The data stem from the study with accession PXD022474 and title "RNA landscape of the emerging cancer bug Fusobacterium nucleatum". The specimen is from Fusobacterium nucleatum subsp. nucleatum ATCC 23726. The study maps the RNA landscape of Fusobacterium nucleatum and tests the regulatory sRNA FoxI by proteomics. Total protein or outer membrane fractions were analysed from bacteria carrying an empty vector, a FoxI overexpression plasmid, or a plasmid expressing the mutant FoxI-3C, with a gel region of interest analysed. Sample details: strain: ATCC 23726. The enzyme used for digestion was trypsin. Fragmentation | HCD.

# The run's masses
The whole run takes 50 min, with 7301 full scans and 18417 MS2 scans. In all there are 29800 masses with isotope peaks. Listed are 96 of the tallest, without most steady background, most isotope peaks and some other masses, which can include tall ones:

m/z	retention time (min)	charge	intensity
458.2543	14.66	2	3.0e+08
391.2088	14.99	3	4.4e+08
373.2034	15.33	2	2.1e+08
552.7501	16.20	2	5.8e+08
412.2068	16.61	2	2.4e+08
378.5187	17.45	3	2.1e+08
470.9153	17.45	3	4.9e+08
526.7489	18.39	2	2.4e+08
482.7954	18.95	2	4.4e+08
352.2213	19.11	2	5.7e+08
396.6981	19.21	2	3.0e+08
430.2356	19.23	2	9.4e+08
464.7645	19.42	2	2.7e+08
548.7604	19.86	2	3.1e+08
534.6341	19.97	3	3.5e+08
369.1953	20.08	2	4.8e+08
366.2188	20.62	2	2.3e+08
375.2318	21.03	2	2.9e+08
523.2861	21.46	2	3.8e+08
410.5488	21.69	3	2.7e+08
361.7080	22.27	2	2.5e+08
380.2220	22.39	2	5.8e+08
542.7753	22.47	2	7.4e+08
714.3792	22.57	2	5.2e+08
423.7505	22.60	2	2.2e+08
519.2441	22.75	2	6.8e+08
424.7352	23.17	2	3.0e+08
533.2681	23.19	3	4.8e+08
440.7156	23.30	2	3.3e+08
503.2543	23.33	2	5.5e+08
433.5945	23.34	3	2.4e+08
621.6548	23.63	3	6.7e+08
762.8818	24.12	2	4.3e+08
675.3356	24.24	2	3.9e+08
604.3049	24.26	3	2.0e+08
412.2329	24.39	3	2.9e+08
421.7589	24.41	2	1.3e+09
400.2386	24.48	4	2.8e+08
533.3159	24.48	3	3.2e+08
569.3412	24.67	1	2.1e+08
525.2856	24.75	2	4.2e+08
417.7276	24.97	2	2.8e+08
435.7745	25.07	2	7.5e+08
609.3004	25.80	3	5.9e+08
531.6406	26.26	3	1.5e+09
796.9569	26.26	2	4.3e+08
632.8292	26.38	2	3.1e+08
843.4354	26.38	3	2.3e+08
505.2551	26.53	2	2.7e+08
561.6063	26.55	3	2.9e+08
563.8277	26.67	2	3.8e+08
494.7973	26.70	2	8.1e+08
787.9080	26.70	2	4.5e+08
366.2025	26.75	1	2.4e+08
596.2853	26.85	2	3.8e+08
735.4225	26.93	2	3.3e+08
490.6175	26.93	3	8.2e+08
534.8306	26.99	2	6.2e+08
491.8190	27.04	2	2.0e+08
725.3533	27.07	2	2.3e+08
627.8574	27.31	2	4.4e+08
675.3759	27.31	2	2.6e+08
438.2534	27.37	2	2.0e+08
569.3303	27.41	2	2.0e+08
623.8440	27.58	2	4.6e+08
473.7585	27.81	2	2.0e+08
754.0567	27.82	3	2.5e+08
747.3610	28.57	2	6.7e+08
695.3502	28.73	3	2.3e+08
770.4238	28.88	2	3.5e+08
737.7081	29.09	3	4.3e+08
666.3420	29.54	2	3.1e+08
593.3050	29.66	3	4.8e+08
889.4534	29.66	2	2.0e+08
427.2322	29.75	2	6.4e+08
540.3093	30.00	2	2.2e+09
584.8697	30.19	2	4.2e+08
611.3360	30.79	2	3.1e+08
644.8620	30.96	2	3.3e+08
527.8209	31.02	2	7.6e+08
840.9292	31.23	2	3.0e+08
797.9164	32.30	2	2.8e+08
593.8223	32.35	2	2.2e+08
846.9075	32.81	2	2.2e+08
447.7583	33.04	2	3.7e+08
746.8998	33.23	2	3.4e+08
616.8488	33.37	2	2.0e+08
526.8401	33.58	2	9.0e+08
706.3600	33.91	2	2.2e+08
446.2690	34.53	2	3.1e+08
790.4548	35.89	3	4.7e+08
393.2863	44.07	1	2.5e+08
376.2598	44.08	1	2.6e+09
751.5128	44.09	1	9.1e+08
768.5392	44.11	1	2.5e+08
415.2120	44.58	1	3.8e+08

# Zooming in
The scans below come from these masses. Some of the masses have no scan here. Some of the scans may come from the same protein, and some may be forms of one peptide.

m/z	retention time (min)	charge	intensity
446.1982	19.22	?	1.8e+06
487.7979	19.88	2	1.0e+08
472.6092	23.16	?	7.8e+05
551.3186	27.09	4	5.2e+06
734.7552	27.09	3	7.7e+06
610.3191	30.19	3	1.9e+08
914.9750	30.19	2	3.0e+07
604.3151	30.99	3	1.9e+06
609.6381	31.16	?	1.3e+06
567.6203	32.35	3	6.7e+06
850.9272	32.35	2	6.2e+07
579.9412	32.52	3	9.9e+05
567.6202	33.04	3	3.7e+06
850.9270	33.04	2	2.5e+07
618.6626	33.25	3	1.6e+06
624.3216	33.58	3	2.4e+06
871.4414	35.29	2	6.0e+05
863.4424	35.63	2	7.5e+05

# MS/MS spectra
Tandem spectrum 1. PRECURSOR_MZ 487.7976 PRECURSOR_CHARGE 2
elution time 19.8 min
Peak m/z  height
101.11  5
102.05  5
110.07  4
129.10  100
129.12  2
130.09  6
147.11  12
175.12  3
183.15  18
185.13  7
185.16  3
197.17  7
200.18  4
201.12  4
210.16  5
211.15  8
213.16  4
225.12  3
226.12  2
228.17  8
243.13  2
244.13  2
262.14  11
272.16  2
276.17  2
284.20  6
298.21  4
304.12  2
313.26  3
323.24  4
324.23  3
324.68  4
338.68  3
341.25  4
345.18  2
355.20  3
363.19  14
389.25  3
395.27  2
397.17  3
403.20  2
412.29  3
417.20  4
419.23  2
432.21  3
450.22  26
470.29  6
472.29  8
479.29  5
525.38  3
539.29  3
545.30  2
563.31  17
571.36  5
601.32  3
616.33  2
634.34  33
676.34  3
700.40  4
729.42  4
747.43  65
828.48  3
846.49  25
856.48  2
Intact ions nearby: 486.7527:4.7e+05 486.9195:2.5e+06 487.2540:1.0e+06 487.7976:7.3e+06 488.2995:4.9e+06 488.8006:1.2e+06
Peak identities: 147.11 is y1+ | 262.14 is y2+ | 363.19 is y3+ | 450.22 is y4+ | 563.31 is y5+ | 634.34 is y6+ | 747.43 is y7+ | 846.49 is y8+ | 228.17 is b2+ | 341.25 is b3+ | 412.29 is b4+ | 525.38 is b5+ | 828.48 is b8+ | 129.10 is y1-H2O+ | 130.09 is y1-NH3+ | 244.13 is y2-H2O+ | 345.18 is y3-H2O+ | 432.21 is y4-H2O+ | 545.30 is y5-H2O+ | 616.33 is y6-H2O+ | 729.42 is y7-H2O+ | 210.16 is b2-H2O+ | 211.15 is b2-NH3+ | 323.24 is b3-H2O+ | 395.27 is b4-NH3+ | 101.11 is a1+ | 200.18 is a2+ | 313.26 is a3+ | 479.29 is precursor-NH3++ | 185.13 is int IA | 185.16 is int VI-CO | 201.12 is int LS | 213.16 is int VI | 272.16 is int ALS | 284.20 is int VIA | 298.21 is int IAL | 304.12 is int STD | 417.20 is int LSTD
Proposed sequence: KVIALSTDK - firm

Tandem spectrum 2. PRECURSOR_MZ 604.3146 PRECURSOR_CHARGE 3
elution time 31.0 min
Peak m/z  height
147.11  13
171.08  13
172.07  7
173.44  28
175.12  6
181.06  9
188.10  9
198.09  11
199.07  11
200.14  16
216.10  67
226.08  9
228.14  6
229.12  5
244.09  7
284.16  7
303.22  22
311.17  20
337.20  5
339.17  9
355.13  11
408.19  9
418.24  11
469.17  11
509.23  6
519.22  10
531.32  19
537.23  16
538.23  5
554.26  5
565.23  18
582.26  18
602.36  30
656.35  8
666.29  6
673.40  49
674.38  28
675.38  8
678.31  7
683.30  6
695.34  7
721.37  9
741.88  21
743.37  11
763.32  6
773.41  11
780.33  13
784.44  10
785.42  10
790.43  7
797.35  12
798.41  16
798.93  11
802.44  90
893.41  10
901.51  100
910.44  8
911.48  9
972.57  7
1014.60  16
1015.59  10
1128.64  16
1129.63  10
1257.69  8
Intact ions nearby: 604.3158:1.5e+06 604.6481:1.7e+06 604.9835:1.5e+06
Peak identities: 147.11 is y1+ | 303.22 is y2+ | 418.24 is y3+ | 531.32 is y4+ | 602.36 is y5+ | 673.40 is y6+ | 337.20 is y6++ | 802.44 is y7+ | 901.51 is y8+ | 1014.60 is y9+ | 1128.64 is y10+ | 1257.69 is y11+ | 741.88 is y14++ | 216.10 is b2+ | 554.26 is b6+ | 683.30 is b7+ | 797.35 is b8+ | 784.44 is y7-H2O+ | 785.42 is y7-NH3+ | 656.35 is y12-NH3++ | 198.09 is b2-H2O+ | 199.07 is b2-NH3+ | 311.17 is b3-H2O+ | 408.19 is b4-H2O+ | 537.23 is b6-NH3+ | 893.41 is b9-NH3+ | 188.10 is a2+ | 200.14 is int NI-CO | 226.08 is int N(-17.03)GA | 228.14 is int NI | 229.12 is int VE | 244.09 is int EN | 355.13 is int N(-17.03)GAE
Proposed sequence: TNIN(-17.03)GAENIVEAAIDRK - fair

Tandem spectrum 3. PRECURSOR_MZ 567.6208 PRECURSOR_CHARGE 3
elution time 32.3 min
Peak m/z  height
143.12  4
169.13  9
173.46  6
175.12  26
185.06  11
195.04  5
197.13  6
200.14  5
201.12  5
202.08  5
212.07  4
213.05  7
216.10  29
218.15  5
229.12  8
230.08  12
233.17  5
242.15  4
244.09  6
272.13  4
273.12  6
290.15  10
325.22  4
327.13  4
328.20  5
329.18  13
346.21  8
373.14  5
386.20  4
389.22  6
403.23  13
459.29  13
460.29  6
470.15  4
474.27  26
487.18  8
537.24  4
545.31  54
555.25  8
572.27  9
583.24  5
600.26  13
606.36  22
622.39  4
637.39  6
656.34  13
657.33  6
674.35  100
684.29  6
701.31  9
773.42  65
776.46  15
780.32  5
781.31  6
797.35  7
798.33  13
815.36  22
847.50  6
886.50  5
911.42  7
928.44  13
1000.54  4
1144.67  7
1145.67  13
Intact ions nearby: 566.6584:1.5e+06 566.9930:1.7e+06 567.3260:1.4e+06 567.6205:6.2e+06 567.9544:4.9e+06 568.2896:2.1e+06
Peak identities: 175.12 is y1+ | 290.15 is y2+ | 403.23 is y3+ | 474.27 is y4+ | 545.31 is y5+ | 674.35 is y6+ | 773.42 is y7+ | 886.50 is y8+ | 1000.54 is y9+ | 216.10 is b2+ | 329.18 is b3+ | 572.27 is b6+ | 701.31 is b7+ | 815.36 is b8+ | 928.44 is b9+ | 273.12 is y2-NH3+ | 386.20 is y3-NH3+ | 656.34 is y6-H2O+ | 657.33 is y6-NH3+ | 555.25 is b6-NH3+ | 684.29 is b7-NH3+ | 797.35 is b8-H2O+ | 798.33 is b8-NH3+ | 911.42 is b9-NH3+ | 201.12 is int IN(+0.98)-CO | 229.12 is int IN(+0.98) | 244.09 is int EN | 272.13 is int EAA | 373.14 is int N(+0.98)GAE
Proposed sequence: TNIN(+0.98)GAENIVEAAIDR - good

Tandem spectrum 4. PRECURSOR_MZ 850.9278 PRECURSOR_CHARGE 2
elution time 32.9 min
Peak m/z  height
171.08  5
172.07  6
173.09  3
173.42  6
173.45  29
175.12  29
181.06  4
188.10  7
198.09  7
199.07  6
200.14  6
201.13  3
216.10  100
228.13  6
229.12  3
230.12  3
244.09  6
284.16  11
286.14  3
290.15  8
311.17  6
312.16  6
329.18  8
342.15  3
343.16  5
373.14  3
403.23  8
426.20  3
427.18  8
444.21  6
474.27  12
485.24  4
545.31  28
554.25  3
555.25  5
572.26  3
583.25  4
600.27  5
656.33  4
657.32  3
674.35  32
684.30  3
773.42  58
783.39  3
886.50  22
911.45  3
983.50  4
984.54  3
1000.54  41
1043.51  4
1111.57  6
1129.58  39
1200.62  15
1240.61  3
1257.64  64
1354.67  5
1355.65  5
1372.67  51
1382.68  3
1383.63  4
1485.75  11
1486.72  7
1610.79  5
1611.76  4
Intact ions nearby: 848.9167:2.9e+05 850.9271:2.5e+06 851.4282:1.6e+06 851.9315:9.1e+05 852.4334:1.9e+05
The same neutral mass as scan 3, in a different charge state. Recurring here: scan 3's y2+, y3+, y4+, y5+, y6+, y7+, y8+ and y9+.
Peak identities: 175.12 is y1+ | 290.15 is y2+ | 403.23 is y3+ | 474.27 is y4+ | 545.31 is y5+ | 674.35 is y6+ | 773.42 is y7+ | 886.50 is y8+ | 1000.54 is y9+ | 1129.58 is y10+ | 1200.62 is y11+ | 1257.64 is y12+ | 1372.67 is y13+ | 1485.75 is y14+ | 216.10 is b2+ | 329.18 is b3+ | 444.21 is b4+ | 656.33 is y6-H2O+ | 657.32 is y6-NH3+ | 1111.57 is y10-H2O+ | 1240.61 is y12-NH3+ | 1354.67 is y13-H2O+ | 1355.65 is y13-NH3+ | 198.09 is b2-H2O+ | 199.07 is b2-NH3+ | 311.17 is b3-H2O+ | 312.16 is b3-NH3+ | 426.20 is b4-H2O+ | 427.18 is b4-NH3+ | 554.25 is b6-H2O+ | 555.25 is b6-NH3+ | 188.10 is a2+ | 200.14 is int NI-CO | 201.13 is int IN(+0.98)-CO | 228.13 is int NI | 229.12 is int IN(+0.98) | 244.09 is int EN | 343.16 is int NIN(+0.98) | 373.14 is int N(+0.98)GAE
Proposed sequence: TNIN(+0.98)GAENIVEAAIDR - firm

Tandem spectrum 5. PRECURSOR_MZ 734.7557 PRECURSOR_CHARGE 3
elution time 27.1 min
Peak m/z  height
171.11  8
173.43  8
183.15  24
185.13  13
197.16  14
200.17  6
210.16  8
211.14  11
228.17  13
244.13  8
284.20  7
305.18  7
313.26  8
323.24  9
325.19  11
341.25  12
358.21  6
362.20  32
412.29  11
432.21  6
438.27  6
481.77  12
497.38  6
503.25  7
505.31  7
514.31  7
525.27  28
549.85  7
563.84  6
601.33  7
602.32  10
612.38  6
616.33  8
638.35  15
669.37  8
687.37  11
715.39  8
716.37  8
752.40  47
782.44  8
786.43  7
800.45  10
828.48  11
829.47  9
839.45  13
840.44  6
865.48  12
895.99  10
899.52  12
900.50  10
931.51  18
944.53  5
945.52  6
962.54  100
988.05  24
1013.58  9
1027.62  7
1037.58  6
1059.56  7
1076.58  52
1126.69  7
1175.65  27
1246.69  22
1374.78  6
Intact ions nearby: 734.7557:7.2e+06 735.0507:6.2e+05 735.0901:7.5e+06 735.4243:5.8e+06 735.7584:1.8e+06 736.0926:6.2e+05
Compared with scan 1, the neutral mass is about 1227.66 Da heavier. Recurring here: scan 1's b2+, b3+, b4+ and b8+. Moved by the same mass: that scan's y1+ to 1374.78 (y13+ here).
Peak identities: 305.18 is y3+ | 362.20 is y4+ | 525.27 is y5+ | 638.35 is y6+ | 752.40 is y7+ | 865.48 is y8+ | 962.54 is y9+ | 481.77 is y9++ | 1076.58 is y10+ | 1175.65 is y11+ | 1246.69 is y12+ | 1374.78 is y13+ | 839.45 is y16++ | 895.99 is y17++ | 931.51 is y18++ | 988.05 is y19++ | 1037.58 is y20++ | 228.17 is b2+ | 341.25 is b3+ | 412.29 is b4+ | 828.48 is b8+ | 1027.62 is b10+ | 514.31 is b10++ | 1126.69 is b11+ | 563.84 is b11++ | 944.53 is y9-H2O+ | 945.52 is y9-NH3+ | 1059.56 is y10-NH3+ | 210.16 is b2-H2O+ | 211.14 is b2-NH3+ | 323.24 is b3-H2O+ | 505.31 is b10-H2O++ | 200.17 is a2+ | 313.26 is a3+ | 244.13 is int DK | 284.20 is int VIA | 325.19 is int NPI | 432.21 is int STDK | 438.27 is int PINL
Proposed sequence: KVIALSTDKAVNPINLYGGTK - firm

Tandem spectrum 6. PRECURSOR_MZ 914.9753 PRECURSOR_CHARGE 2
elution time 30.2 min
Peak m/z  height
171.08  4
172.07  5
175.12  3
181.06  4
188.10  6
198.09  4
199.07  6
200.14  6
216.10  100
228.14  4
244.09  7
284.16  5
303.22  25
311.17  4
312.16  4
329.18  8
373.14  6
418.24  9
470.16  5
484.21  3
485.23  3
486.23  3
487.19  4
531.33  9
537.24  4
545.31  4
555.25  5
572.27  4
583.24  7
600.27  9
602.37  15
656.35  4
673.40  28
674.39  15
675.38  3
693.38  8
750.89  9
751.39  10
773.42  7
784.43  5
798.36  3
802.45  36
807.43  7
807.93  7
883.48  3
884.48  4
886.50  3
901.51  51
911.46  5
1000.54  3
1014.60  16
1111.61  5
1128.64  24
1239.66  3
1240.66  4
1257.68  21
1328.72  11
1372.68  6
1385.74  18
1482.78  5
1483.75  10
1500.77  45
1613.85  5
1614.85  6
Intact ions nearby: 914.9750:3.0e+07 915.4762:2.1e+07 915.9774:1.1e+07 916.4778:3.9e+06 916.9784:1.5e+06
Compared with scan 4, the neutral mass is about 128.09 Da heavier. Recurring here: that scan's b2+ and b3+. Shifted by that mass: scan 4's y1+ to 303.22 (y2+ here), y2+ to 418.24 (y3+ here), y3+ to 531.33 (y4+ here), y4+ to 602.37 (y5+ here), y5+ to 673.40 (y6+ here).
Peak identities: 303.22 is y2+ | 418.24 is y3+ | 531.33 is y4+ | 602.37 is y5+ | 673.40 is y6+ | 802.45 is y7+ | 901.51 is y8+ | 1014.60 is y9+ | 1128.64 is y10+ | 1257.68 is y11+ | 1328.72 is y12+ | 1385.74 is y13+ | 693.38 is y13++ | 1500.77 is y14+ | 750.89 is y14++ | 1613.85 is y15+ | 807.43 is y15++ | 216.10 is b2+ | 329.18 is b3+ | 572.27 is b6+ | 784.43 is y7-H2O+ | 884.48 is y8-NH3+ | 1111.61 is y10-NH3+ | 1240.66 is y11-NH3+ | 656.35 is y12-NH3++ | 1483.75 is y14-NH3+ | 198.09 is b2-H2O+ | 199.07 is b2-NH3+ | 311.17 is b3-H2O+ | 312.16 is b3-NH3+ | 555.25 is b6-NH3+ | 188.10 is a2+ | 200.14 is int NI-CO | 228.14 is int NI | 244.09 is int EN | 373.14 is int N(+0.98)GAE | 751.39 is y14++ 13C | 807.93 is y15++ 13C | 1614.85 is y15+ 13C
Proposed sequence: TNIN(+0.98)GAENIVEAAIDRK - firm

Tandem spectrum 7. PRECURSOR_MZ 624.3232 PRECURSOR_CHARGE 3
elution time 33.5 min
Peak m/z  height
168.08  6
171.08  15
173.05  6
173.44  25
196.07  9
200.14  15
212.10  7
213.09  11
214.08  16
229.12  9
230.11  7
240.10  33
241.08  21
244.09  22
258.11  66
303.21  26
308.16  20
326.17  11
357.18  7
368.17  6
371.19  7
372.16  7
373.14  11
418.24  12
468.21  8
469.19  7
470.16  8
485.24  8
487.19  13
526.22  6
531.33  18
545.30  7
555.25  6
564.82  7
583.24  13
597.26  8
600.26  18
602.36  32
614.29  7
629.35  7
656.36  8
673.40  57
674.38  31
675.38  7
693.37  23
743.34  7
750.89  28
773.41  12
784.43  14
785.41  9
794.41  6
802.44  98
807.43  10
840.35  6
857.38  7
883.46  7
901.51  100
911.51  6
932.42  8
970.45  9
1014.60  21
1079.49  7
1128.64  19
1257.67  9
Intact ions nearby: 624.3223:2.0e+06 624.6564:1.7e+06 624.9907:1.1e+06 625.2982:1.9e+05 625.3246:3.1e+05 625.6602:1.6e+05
Compared with scan 6, this peptide measures about 42.01 Da heavier. Recurring here: that scan's y5+, y6+, y7+, y8+, y9+, y10+, y11+ and y13++. Moved by the same mass: scan 6's b6+ to 614.29.
Peak identities: 303.21 is y2+ | 418.24 is y3+ | 531.33 is y4+ | 602.36 is y5+ | 673.40 is y6+ | 802.44 is y7+ | 901.51 is y8+ | 1014.60 is y9+ | 1128.64 is y10+ | 564.82 is y10++ | 1257.67 is y11+ | 629.35 is y11++ | 693.37 is y13++ | 614.29 is b6+ | 743.34 is b7+ | 857.38 is b8+ | 970.45 is b9+ | 784.43 is y7-H2O+ | 785.41 is y7-NH3+ | 656.36 is y12-NH3++ | 526.22 is b5-NH3+ | 597.26 is b6-NH3+ | 840.35 is b8-NH3+ | 229.12 is int VE | 240.10 is int GAE-H2O | 244.09 is int EN | 258.11 is int GAE | 357.18 is int ENI | 371.19 is int VEAA
Proposed sequence: (+43.01)-TNINGAENIVEAAIDRK - good

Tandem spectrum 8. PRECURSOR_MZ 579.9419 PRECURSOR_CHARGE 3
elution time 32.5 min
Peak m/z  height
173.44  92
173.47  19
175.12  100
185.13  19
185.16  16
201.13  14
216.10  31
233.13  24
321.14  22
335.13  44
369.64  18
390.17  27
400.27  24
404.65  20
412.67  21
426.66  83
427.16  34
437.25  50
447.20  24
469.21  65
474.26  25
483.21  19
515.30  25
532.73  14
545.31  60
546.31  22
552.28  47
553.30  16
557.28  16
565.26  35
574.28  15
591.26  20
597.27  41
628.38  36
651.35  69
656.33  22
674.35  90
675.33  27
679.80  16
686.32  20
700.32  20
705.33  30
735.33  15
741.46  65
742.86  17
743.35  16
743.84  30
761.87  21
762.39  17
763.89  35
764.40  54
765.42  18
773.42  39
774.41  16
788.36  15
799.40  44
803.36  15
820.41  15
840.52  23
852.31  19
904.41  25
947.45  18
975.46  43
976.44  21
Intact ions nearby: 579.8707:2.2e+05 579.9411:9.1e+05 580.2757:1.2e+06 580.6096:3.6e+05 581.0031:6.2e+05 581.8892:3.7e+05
Against scan 4, the neutral mass is about 36.96 Da heavier. Recurring here: that scan's b2+, y1+, y4+, y5+, y6+ and y7+.
Peak identities: 175.12 is y1+ | 474.26 is y4+ | 545.31 is y5+ | 674.35 is y6+ | 773.42 is y7+ | 705.33 is y13++ | 761.87 is y14++ | 216.10 is b2+ | 852.31 is b8+ | 656.33 is y6-H2O+ | 574.28 is precursor-NH3+++
Proposed sequence: TNINGAENIVEAAIDR + a calcium ion in place of two protons (+37.947 Da) (site open) - good

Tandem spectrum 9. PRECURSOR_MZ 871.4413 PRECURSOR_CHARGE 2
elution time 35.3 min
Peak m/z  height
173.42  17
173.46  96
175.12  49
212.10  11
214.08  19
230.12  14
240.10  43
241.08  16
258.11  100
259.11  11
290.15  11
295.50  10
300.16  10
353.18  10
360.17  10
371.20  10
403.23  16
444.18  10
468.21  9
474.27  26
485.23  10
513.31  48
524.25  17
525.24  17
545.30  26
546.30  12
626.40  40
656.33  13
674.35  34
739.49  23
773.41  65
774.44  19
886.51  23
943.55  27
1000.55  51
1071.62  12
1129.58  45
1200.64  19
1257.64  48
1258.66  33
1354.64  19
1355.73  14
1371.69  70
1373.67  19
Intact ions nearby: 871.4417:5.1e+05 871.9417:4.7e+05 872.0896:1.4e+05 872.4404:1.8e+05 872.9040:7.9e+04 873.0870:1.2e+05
Compared with scan 8, the neutral mass is about 4.06 Da heavier. Recurring here: scan 8's y1+, y4+, y5+, y6+ and y7+.
Peak identities: 175.12 is y1+ | 290.15 is y2+ | 403.23 is y3+ | 474.27 is y4+ | 545.30 is y5+ | 674.35 is y6+ | 773.41 is y7+ | 886.51 is y8+ | 1000.55 is y9+ | 1129.58 is y10+ | 1200.64 is y11+ | 1257.64 is y12+ | 1371.69 is y13+ | 258.11 is b2+ | 371.20 is b3+ | 485.23 is b4+ | 656.33 is y6-H2O+ | 1354.64 is y13-NH3+ | 240.10 is b2-H2O+ | 241.08 is b2-NH3+ | 353.18 is b3-H2O+ | 468.21 is b4-NH3+ | 524.25 is b5-H2O+ | 525.24 is b5-NH3+ | 230.12 is a2+ | 300.16 is int VEA
Proposed sequence: (+42.01)-TNINGAENIVEAAIDR - tentative

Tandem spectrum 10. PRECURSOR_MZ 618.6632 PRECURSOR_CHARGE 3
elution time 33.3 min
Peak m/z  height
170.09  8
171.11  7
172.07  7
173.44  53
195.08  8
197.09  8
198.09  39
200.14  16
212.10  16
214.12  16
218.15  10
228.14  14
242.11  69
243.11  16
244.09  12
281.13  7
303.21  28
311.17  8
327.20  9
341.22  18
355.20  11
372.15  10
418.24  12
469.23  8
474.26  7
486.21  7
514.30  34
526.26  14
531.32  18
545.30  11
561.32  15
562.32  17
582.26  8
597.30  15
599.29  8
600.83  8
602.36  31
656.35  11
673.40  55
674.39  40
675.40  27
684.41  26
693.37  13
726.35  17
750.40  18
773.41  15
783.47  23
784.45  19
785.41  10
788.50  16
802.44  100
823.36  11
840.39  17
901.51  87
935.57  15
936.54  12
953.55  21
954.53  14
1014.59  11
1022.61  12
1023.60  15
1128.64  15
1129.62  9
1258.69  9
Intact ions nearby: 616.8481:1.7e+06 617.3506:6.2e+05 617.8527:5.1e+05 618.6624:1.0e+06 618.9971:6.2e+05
Against scan 7, the neutral mass is about 16.98 Da lighter. Recurring here: scan 7's y4+, y5+, y6+, y7+, y8+, y9+, y10+ and y13++. Shifted by that mass: that scan's b6+ to 597.30, b7+ to 726.35, b8+ to 840.39.
Peak identities: 303.21 is y2+ | 418.24 is y3+ | 531.32 is y4+ | 602.36 is y5+ | 673.40 is y6+ | 802.44 is y7+ | 901.51 is y8+ | 1014.59 is y9+ | 1128.64 is y10+ | 693.37 is y13++ | 750.40 is y14++ | 242.11 is b2+ | 355.20 is b3+ | 526.26 is b5+ | 597.30 is b6+ | 726.35 is b7+ | 840.39 is b8+ | 514.30 is y4-NH3+ | 785.41 is y7-NH3+ | 656.35 is y12-NH3++ | 823.36 is b8-NH3+ | 214.12 is a2+ | 327.20 is a3+ | 172.07 is int NG | 200.14 is int NI-CO | 228.14 is int NI | 243.11 is int NGA | 244.09 is int EN
Proposed sequence: (+26.02)-TNINGAENIVEAAIDRK - good

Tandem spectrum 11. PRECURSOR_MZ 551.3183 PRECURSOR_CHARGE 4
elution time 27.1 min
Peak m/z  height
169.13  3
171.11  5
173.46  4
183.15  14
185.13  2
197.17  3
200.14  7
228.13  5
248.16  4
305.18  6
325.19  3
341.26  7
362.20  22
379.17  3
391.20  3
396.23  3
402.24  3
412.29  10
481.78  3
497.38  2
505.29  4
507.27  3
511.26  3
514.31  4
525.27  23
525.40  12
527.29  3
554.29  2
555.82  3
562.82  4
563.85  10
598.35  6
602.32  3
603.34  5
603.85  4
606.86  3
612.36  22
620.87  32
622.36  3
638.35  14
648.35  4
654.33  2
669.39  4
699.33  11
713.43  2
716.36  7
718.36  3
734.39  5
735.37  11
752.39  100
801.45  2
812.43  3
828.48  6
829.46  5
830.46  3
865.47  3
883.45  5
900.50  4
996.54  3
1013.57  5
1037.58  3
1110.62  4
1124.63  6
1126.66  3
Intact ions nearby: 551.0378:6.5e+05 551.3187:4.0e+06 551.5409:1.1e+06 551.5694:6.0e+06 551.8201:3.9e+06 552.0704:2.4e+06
The same neutral mass as scan 5, in a different charge state and at about the same time. Recurring here: scan 5's b11++, y3+, y4+, y5+, y6+, y7+, y8+ and y20++.
Peak identities: 248.16 is y2+ | 305.18 is y3+ | 362.20 is y4+ | 525.27 is y5+ | 638.35 is y6+ | 752.39 is y7+ | 865.47 is y8+ | 1037.58 is y20++ | 341.26 is b3+ | 412.29 is b4+ | 828.48 is b8+ | 514.31 is b10++ | 563.85 is b11++ | 620.87 is b12++ | 669.39 is b13++ | 734.39 is y7-H2O+ | 735.37 is y7-NH3+ | 612.36 is b12-NH3++ | 171.11 is int AV | 185.13 is int IA | 200.14 is int KA | 228.13 is int IN | 325.19 is int NPI | 391.20 is int NLY
Proposed sequence: KVIALSTDKAVNPINLYGGTK - firm

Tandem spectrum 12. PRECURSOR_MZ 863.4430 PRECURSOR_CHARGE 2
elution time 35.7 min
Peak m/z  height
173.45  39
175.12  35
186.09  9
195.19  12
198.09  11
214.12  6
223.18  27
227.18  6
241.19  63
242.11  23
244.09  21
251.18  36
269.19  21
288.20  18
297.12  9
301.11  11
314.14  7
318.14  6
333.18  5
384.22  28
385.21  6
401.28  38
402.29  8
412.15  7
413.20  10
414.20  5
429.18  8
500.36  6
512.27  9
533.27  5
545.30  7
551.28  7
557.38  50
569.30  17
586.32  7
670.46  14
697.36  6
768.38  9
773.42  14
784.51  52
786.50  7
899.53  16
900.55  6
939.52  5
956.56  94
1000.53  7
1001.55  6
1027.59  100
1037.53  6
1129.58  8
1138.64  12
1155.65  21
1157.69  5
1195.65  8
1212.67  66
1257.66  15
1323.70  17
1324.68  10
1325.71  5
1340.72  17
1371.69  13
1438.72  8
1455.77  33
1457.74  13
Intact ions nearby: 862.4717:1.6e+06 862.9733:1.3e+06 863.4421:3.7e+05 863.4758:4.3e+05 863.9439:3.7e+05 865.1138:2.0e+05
Peak identities: 175.12 is y1+ | 545.30 is y5+ | 773.42 is y7+ | 1000.53 is y9+ | 1129.58 is y10+ | 1257.66 is y12+ | 1371.69 is y13+ | 242.11 is b2+ | 214.12 is a2+
Proposed sequence: (+26.02)-TNINGAENIVEAAIDR - speculative

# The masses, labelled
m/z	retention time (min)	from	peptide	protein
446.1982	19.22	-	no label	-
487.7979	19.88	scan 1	KVIALSTDK	pseB
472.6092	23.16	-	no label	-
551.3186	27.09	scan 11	KVIALSTDKAVNPINLYGGTK	pseB
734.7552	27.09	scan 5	KVIALSTDKAVNPINLYGGTK	pseB
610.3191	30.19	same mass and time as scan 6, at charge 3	TNIN(+0.98)GAENIVEAAIDRK	pseB
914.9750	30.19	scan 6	TNIN(+0.98)GAENIVEAAIDRK	pseB
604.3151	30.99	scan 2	TNIN(-17.03)GAENIVEAAIDRK (uncertain)	pseB, if the peptide is right
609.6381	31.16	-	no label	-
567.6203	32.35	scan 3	TNIN(+0.98)GAENIVEAAIDR	pseB
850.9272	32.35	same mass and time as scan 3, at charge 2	TNIN(+0.98)GAENIVEAAIDR	pseB
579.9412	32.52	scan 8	TNINGAENIVEAAIDR with a calcium ion in place of two protons (+37.947 Da) (unlocalised)	pseB
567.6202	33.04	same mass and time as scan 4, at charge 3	TNIN(+0.98)GAENIVEAAIDR	pseB
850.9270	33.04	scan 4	TNIN(+0.98)GAENIVEAAIDR	pseB
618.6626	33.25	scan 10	(+26.02)-TNINGAENIVEAAIDRK	pseB
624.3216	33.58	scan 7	(+43.01)-TNINGAENIVEAAIDRK	pseB
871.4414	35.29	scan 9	(+42.01)-TNINGAENIVEAAIDR (uncertain)	pseB, if the peptide is right
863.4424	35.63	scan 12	(+26.02)-TNINGAENIVEAAIDR (only a guess)	pseB, if the peptide is right

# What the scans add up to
- Scans 1, 3, 4, 5, 6, 7, 8, 10 and 11: 4 peptides of UDP-N-acetylglucosamine 4,6-dehydratase (pseB, D5RFG3). These scans cover residues 107-123 and 126-146 of its 336 residues. Scans 2, 9 and 12 may belong here too.